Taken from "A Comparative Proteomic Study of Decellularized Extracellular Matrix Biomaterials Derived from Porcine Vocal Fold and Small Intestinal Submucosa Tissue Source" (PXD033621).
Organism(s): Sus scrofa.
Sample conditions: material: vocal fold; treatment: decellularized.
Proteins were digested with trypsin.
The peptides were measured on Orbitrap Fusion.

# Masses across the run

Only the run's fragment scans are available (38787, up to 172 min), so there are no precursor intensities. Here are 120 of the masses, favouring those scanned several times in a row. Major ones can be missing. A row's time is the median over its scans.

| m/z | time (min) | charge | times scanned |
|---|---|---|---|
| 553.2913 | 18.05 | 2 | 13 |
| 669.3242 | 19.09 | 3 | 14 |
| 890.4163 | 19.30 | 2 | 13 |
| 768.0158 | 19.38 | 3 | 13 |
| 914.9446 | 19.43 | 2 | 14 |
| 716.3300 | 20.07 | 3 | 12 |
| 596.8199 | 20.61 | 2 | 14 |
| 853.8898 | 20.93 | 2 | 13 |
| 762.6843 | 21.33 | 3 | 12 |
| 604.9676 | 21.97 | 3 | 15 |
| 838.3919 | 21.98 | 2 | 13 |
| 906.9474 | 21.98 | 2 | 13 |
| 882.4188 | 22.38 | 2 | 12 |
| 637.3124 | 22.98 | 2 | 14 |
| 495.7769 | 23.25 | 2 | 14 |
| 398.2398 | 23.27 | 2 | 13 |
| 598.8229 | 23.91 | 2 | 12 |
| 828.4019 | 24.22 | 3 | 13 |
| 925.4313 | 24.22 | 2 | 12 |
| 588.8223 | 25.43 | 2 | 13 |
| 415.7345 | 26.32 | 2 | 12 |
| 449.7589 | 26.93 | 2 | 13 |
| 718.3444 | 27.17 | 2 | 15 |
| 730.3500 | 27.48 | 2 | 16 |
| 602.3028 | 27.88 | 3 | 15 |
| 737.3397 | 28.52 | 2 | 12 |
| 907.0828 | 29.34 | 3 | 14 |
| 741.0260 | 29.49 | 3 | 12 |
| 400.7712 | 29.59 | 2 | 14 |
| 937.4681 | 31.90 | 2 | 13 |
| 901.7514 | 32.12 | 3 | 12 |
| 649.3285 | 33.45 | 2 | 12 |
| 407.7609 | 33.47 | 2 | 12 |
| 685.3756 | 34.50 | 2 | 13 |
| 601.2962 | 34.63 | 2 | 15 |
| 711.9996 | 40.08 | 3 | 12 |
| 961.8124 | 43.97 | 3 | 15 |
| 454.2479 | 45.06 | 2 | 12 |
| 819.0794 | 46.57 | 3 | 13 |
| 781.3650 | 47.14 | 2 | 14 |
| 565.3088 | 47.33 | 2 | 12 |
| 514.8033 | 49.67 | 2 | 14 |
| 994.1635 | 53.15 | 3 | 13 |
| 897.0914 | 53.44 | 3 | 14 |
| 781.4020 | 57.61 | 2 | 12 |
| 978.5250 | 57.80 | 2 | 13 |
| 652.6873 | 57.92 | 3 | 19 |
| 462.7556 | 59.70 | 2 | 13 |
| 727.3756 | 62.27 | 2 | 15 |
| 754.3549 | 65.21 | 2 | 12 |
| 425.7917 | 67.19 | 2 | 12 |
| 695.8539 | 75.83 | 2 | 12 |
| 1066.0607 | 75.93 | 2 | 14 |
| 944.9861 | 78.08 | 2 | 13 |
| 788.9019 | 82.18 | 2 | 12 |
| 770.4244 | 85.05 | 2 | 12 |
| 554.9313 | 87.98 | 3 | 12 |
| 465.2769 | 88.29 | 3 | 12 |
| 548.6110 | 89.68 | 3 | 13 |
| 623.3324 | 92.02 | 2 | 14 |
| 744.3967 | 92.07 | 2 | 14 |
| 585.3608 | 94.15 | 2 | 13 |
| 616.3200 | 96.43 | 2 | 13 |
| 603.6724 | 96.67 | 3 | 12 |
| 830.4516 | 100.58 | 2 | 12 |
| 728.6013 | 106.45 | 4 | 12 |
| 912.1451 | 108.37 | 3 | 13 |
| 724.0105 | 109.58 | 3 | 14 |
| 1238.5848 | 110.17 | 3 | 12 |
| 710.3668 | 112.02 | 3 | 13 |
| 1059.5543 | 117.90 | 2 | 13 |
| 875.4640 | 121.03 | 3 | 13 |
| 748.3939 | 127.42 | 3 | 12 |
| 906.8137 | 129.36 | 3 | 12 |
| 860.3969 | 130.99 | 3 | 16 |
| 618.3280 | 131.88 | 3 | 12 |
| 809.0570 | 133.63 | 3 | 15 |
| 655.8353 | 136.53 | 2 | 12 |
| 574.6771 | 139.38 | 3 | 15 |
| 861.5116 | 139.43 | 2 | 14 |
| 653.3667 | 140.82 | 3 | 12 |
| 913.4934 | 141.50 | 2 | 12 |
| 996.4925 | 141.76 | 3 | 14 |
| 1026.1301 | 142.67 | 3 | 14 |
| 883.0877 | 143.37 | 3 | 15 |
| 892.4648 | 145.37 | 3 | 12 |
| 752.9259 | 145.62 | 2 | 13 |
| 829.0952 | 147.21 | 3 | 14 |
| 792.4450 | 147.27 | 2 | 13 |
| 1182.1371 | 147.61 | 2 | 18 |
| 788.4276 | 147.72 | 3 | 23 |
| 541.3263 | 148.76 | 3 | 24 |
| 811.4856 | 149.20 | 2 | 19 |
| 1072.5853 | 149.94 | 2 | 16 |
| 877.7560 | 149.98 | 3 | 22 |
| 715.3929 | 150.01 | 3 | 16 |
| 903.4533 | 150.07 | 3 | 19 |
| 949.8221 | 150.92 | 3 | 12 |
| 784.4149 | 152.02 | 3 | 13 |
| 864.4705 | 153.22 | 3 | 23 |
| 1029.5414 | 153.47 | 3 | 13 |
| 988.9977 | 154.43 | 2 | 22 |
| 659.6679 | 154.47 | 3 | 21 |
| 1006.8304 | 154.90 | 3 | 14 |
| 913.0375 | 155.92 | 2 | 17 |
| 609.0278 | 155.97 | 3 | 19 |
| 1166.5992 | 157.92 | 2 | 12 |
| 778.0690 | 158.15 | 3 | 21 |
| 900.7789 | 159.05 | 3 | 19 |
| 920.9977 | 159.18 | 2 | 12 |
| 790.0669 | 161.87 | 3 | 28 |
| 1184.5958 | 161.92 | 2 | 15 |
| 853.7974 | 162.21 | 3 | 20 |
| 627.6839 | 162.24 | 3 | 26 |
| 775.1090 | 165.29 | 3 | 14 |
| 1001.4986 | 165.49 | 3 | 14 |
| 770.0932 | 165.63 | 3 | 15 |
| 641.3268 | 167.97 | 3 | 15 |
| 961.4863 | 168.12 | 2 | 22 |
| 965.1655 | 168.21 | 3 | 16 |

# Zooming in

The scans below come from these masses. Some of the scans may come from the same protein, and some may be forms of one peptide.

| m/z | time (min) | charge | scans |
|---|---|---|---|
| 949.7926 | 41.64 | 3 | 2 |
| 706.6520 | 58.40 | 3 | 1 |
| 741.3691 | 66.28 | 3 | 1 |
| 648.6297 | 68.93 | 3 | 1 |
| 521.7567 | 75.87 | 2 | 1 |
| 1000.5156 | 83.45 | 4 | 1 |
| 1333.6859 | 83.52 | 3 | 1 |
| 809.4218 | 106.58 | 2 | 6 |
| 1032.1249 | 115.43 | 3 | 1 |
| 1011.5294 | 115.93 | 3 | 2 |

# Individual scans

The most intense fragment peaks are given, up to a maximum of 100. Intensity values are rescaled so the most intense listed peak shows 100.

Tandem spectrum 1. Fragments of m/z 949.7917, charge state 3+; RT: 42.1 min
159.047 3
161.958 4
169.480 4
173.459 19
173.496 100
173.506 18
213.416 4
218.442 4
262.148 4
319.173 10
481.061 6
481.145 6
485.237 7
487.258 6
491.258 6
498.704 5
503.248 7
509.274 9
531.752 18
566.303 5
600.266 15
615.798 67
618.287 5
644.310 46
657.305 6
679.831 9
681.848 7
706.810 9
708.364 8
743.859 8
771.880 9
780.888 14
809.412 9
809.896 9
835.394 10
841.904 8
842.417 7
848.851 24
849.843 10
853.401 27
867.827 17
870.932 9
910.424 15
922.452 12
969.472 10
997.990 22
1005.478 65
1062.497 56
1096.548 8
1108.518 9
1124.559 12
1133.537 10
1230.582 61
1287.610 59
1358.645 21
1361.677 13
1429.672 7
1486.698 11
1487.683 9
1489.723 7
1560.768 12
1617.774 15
What each peak is: nothing assigned
Top hit: none found

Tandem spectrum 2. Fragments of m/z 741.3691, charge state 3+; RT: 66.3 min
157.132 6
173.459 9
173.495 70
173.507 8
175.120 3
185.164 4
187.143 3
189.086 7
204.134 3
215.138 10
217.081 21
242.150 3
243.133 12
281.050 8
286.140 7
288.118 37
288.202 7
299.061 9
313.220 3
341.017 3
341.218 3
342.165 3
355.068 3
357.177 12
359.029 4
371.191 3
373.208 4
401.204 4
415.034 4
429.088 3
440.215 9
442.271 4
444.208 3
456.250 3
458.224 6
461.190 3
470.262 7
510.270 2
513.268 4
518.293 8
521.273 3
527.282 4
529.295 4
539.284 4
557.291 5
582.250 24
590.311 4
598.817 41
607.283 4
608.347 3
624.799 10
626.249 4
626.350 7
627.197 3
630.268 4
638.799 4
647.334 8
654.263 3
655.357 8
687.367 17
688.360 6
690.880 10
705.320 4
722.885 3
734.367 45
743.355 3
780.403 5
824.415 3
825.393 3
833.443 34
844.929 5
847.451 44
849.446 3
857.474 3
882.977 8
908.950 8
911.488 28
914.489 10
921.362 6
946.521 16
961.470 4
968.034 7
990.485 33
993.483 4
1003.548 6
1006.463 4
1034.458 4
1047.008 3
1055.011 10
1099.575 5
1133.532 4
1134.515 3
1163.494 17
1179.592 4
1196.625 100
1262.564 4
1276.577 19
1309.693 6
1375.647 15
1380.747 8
What each peak is: 175.120 (y_1 +R); 288.202 (y_2 +L); 518.293 (y_4 +TE); 647.334 (y_5 +E); 734.367 (y_6 +S); 847.451 (y_7 +I); 946.521 (y_8 +V); 722.885 (y_12^2); 780.403 (y_13^2 +D); 844.929 (y_14^2 +E); 908.950 (y_15^2 +Q); 990.485 (y_16^2 +Y); 1055.011 (y_17^2 +E); 243.133 (b_2 +IE); 1163.494 (b_9); 582.250 (b_9^2); 1276.577 (b_10 +L); 638.799 (b_10^2); 1375.647 (b_11 +V); 215.138 (a_2)
Top hit: IEYQEDRNDLVISETELR, probability 99%

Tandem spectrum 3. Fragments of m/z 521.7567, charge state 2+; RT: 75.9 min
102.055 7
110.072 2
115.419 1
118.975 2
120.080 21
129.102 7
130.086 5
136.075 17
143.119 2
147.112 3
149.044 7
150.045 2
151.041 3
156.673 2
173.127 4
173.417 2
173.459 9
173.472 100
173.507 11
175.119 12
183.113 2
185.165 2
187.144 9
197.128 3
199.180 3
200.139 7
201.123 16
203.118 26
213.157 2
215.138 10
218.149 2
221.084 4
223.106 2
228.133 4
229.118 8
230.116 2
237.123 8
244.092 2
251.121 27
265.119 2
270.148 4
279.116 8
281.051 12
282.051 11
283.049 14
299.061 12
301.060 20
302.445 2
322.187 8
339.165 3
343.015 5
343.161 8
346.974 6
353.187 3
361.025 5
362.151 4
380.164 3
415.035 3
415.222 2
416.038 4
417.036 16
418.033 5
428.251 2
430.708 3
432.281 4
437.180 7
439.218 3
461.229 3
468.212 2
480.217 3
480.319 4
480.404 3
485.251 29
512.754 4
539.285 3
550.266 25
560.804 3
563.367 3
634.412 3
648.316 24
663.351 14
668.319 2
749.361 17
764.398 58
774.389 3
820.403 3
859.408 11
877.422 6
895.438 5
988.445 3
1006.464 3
What each peak is: 175.119 (y_1 +R); 437.180 (y_3 +C[Carboxymethyl]T); 550.266 (y_4 +L); 663.351 (y_5 +I); 764.398 (y_6 +T); 895.438 (y_7 +M); 279.116 (b_2 +FM); 380.164 (b_3 +T); 877.422 (y_7-H2O); 439.218 (y_7-H2O^2); 362.151 (b_3-H2O); 251.121 (a_2); 512.754 (precursor-H2O^2); 120.080 (immonium F)
Top hit: FMTILC[Carboxymethyl]TR, probability 99%

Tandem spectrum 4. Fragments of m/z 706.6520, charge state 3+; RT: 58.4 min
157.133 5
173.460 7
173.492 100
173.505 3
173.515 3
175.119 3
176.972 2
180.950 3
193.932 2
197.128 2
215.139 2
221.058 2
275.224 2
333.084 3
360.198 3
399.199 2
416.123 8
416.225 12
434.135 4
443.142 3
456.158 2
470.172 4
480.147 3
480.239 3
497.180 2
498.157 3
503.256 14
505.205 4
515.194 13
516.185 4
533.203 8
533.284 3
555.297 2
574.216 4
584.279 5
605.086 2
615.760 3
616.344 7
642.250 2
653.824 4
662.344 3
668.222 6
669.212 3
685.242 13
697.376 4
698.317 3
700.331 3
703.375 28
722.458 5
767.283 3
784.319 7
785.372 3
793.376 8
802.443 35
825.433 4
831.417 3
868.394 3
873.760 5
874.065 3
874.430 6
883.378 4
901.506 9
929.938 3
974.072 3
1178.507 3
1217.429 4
What each peak is: 175.119 (y_1 +R); 416.225 (y_4 +PGS); 503.256 (y_5 +S); 616.344 (y_6 +L); 703.375 (y_7 +S); 802.443 (y_8 +V); 901.506 (y_9 +V); 793.376 (y_15^2); 333.084 (b_3 +C[Carboxymethyl]GN); 434.135 (b_4 +T); 533.203 (b_5 +V); 1217.429 (b_11); 399.199 (y_4-NH3); 416.123 (b_4-H2O); 515.194 (b_5-H2O); 516.185 (b_5-NH3); 505.205 (a_5); 443.142 (PDDD internal); 685.242 (PDDDNQ internal)
Top hit: C[Carboxymethyl]GNTVPDDDNQVVSLSPGSR, probability 99%

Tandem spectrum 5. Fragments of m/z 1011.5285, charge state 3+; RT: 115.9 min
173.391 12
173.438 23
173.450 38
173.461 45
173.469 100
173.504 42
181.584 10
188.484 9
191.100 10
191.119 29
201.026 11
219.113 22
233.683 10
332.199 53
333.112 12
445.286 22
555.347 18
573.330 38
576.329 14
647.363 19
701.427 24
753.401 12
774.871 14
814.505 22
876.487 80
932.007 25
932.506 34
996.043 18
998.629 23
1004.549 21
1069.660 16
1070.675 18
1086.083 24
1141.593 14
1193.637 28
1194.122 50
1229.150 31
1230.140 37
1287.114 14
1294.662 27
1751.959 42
What each peak is: 573.330 (y_5); 701.427 (y_6 +K); 814.505 (y_7 +L); 998.629 (y_9 +AL); 1069.660 (y_10 +A); 1751.959 (y_16); 876.487 (y_16^2); 1004.549 (y_18^2 +QQ); 1086.083 (y_19^2 +Y); 1193.637 (y_21^2 +SQ); 1229.150 (y_22^2 +A); 1294.662 (y_23^2 +M); 219.113 (b_2 +AF); 332.199 (b_3 +L); 445.286 (b_4 +L); 576.329 (b_5 +M); 647.363 (b_6 +A); 932.007 (y_17-NH3^2); 996.043 (y_18-NH3^2); 1141.593 (y_20-NH3^2); 191.119 (a_2); 932.506 (y_17-NH3^2 M+1)
Top hit: AFLLMASQYQQPQENDVAALLKPISEK, probability 99%

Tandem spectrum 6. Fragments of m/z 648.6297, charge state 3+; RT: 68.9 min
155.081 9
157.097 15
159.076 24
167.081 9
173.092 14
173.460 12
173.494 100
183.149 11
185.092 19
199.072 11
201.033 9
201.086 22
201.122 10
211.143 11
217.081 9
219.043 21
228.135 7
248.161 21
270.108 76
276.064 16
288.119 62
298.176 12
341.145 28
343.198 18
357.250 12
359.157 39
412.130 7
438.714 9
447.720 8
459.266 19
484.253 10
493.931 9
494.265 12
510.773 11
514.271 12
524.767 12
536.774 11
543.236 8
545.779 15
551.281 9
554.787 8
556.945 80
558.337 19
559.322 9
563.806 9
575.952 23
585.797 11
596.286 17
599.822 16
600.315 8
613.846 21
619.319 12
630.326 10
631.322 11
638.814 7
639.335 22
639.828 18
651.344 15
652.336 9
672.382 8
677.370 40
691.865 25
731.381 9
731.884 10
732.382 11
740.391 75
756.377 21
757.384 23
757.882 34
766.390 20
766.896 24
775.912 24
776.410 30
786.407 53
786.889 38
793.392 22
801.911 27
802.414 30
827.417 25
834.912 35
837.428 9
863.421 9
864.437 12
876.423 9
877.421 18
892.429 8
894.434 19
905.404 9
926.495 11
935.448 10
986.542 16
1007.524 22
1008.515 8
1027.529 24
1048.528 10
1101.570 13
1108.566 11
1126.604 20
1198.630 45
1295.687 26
What each peak is: 619.319 (y_5); 756.377 (y_6 +H); 827.417 (y_7 +A); 926.495 (y_8 +V); 1027.529 (y_9 +T); 514.271 (y_9^2); 1126.604 (y_10 +V); 563.806 (y_10^2); 677.370 (y_13^2 +GGL); 757.882 (y_14^2 +C[Carboxymethyl]); 834.912 (y_16^2 +PG); 556.945 (y_16^3); 863.421 (y_17^2 +G); 575.952 (y_17^3); 219.043 (b_2 +C[Carboxymethyl]G); 276.064 (b_3 +G); 201.033 (b_2-H2O); 412.130 (b_5-H2O)
Top hit: C[Carboxymethyl]GGPGC[Carboxymethyl]GGLVTVAHSAWQK, probability 99%

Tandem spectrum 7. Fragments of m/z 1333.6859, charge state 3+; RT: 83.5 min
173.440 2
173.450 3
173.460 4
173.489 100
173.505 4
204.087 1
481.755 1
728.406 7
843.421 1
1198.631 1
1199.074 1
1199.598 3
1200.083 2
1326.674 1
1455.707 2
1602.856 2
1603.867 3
What each peak is: 728.406 (y_8); 1198.631 (y_13); 1326.674 (y_15 +GA); 1455.707 (y_16 +E); 1199.074 (y_25^2); 1602.856 (b_14); 1603.867 (b_14 M+1)
Top hit: LIEKPQQAPDQQLLPNQDLSSTVEGAGGQEVPGAGALSR, probability 60%; alternatively anything else, probability 40%

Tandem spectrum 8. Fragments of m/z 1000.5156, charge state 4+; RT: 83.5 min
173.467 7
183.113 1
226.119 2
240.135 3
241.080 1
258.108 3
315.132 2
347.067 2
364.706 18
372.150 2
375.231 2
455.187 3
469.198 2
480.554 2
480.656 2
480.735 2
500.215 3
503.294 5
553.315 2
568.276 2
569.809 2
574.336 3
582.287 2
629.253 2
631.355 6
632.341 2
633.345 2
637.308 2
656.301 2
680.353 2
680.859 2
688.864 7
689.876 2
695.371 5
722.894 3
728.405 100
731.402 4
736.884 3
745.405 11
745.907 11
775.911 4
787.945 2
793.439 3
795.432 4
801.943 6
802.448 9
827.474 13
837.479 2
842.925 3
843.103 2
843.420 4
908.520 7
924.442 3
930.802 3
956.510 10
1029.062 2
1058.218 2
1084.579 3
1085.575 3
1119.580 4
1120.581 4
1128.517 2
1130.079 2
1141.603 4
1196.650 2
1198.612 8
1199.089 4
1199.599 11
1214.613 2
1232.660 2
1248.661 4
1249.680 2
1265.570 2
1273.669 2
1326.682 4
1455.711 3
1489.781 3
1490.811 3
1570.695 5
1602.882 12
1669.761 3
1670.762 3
What each peak is: 375.231 (y_3 +LSR); 503.294 (y_5 +GA); 574.336 (y_6 +A); 631.355 (y_7 +G); 728.405 (y_8 +P); 364.706 (y_8^2); 827.474 (y_9 +V); 956.510 (y_10 +E); 1084.579 (y_11 +Q); 1141.603 (y_12 +G); 1198.612 (y_13 +G); 1326.682 (y_15 +GA); 1455.711 (y_16 +E); 1199.089 (y_25^2); 837.479 (b_7); 908.520 (b_8 +A); 1120.581 (b_10 +PD); 1248.661 (b_11 +Q); 688.864 (b_12^2 +Q); 1489.781 (b_13 +L); 745.405 (b_13^2); 1602.882 (b_14 +L); 801.943 (b_14^2); 1085.575 (b_19^2); 680.353 (b_12-NH3^2); 736.884 (b_13-NH3^2); 793.439 (b_14-NH3^2); 1214.613 (b_22-NH3^2); 226.119 (PQ internal); 258.108 (QE internal); 315.132 (GQE internal); 372.150 (DQQ internal); 455.187 (PNQD internal); 568.276 (PNQDL internal); 582.287 (PDQQL internal); 695.371 (PDQQLL internal); 680.859 (b_12-NH3^2 M+1); 745.907 (b_13^2 M+1); 802.448 (b_14^2 M+1); 1199.599 (y_25^2 M+1)
Top hit: LIEKPQQAPDQQLLPNQDLSSTVEGAGGQEVPGAGALSR, probability 99%

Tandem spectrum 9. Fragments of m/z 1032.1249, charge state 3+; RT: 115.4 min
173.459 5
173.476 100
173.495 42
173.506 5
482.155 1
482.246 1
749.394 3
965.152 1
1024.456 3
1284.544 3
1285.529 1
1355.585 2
What each peak is: 749.394 (y_7); 1024.456 (y_9 +C[Carboxymethyl]N); 1355.585 (y_12 +AC[Carboxymethyl]V); 1284.544 (b_11)
Top hit: QFASSC[Carboxymethyl]YQDPVTLQLAC[Carboxymethyl]VC[Carboxymethyl]NPGYIGSR, probability 60%; alternatively anything else, probability 40%

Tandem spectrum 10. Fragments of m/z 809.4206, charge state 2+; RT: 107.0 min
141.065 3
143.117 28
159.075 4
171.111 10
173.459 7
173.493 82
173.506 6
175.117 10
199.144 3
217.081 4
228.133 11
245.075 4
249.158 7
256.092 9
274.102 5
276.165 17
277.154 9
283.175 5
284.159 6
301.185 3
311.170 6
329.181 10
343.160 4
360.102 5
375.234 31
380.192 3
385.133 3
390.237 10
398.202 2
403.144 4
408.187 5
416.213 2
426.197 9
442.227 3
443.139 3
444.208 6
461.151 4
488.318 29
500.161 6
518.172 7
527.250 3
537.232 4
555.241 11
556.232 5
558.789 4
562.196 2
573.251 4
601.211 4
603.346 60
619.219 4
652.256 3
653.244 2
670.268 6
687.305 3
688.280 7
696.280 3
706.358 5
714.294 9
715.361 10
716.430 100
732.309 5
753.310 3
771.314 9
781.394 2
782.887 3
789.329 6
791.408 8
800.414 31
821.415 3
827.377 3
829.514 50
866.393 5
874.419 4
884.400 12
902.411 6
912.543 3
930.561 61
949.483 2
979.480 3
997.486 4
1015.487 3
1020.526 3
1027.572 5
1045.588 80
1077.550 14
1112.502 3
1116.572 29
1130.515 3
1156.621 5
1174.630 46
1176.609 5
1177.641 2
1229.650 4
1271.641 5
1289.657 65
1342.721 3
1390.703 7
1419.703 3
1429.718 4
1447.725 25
What each peak is: 175.117 (y_1 +R); 276.165 (y_2 +T); 375.234 (y_3 +V); 488.318 (y_4 +I); 603.346 (y_5 +D); 716.430 (y_6 +I); 829.514 (y_7 +I); 930.561 (y_8 +T); 1045.588 (y_9 +D); 1174.630 (y_10 +E); 1289.657 (y_11 +D); 1390.703 (y_12 +T); 1447.725 (y_13 +G); 171.111 (b_2 +GL); 228.133 (b_3 +G); 329.181 (b_4 +T); 444.208 (b_5 +D); 573.251 (b_6 +E); 688.280 (b_7 +D); 789.329 (b_8 +T); 902.411 (b_9 +I); 1015.487 (b_10 +I); 1130.515 (b_11 +D); 912.543 (y_8-H2O); 1027.572 (y_9-H2O); 1156.621 (y_10-H2O); 1271.641 (y_11-H2O); 1429.718 (y_13-H2O); 715.361 (y_13-H2O^2); 311.170 (b_4-H2O); 426.197 (b_5-H2O); 555.241 (b_6-H2O); 670.268 (b_7-H2O); 771.314 (b_8-H2O); 884.400 (b_9-H2O); 997.486 (b_10-H2O); 1112.502 (b_11-H2O); 143.117 (a_2); 301.185 (a_4); 416.213 (a_5); 874.419 (a_9); 800.414 (precursor-H2O^2); 141.065 (GT-H2O internal); 159.075 (GT internal); 217.081 (TD internal); 245.075 (DE internal); 256.092 (GTD-H2O internal); 274.102 (GTD internal); 360.102 (DED internal); 403.144 (GTDE internal); 461.151 (TDED internal)
Top hit: GLGTDEDTIIDIVTR, probability 99%

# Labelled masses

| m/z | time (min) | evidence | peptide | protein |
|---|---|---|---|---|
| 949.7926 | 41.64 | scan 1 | unlabelled | - |
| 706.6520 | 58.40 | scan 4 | C[Carboxymethyl]GNTVPDDDNQVVSLSPGSR | Laminin subunit beta-1 (A0A8D0N4K9) |
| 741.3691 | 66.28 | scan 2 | IEYQEDRNDLVISETELR | CAP2 |
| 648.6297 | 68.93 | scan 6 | C[Carboxymethyl]GGPGC[Carboxymethyl]GGLVTVAHSAWQK | Laminin subunit beta-1 (A0A8D0N4K9) |
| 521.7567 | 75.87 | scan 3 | FMTILC[Carboxymethyl]TR | Annexin (A0A8D0RSK3) |
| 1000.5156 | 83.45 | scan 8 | LIEKPQQAPDQQLLPNQDLSSTVEGAGGQEVPGAGALSR | Perilipin-4 (A0A8D1HU09) |
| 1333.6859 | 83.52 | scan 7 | LIEKPQQAPDQQLLPNQDLSSTVEGAGGQEVPGAGALSR (uncertain) | Perilipin-4 (A0A8D1HU09), if the peptide is right |
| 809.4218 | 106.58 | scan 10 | GLGTDEDTIIDIVTR | Annexin (A0A8D0RSK3) |
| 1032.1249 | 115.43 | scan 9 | QFASSC[Carboxymethyl]YQDPVTLQLAC[Carboxymethyl]VC[Carboxymethyl]NPGYIGSR (uncertain) | Laminin subunit beta-1 (A0A8D0N4K9), if the peptide is right |
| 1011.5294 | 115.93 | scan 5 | AFLLMASQYQQPQENDVAALLKPISEK | CAP2 |

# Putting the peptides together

- Scans 2 and 5: 2 peptides of Adenylyl cyclase-associated protein (CAP2, A0A4X1VN46). These scans cover residues 87-113 and 334-351 of its 486 residues.
- Scans 3 and 10: 2 peptides of Annexin (A0A8D0RSK3). These scans cover residues 381-395 and 550-557 of its 676 residues.
- Scans 4 and 6: 2 peptides of Laminin subunit beta-1 (A0A8D0N4K9). These scans cover residues 650-669 and 1432-1450 of its 1793 residues. Scan 9 may belong here too.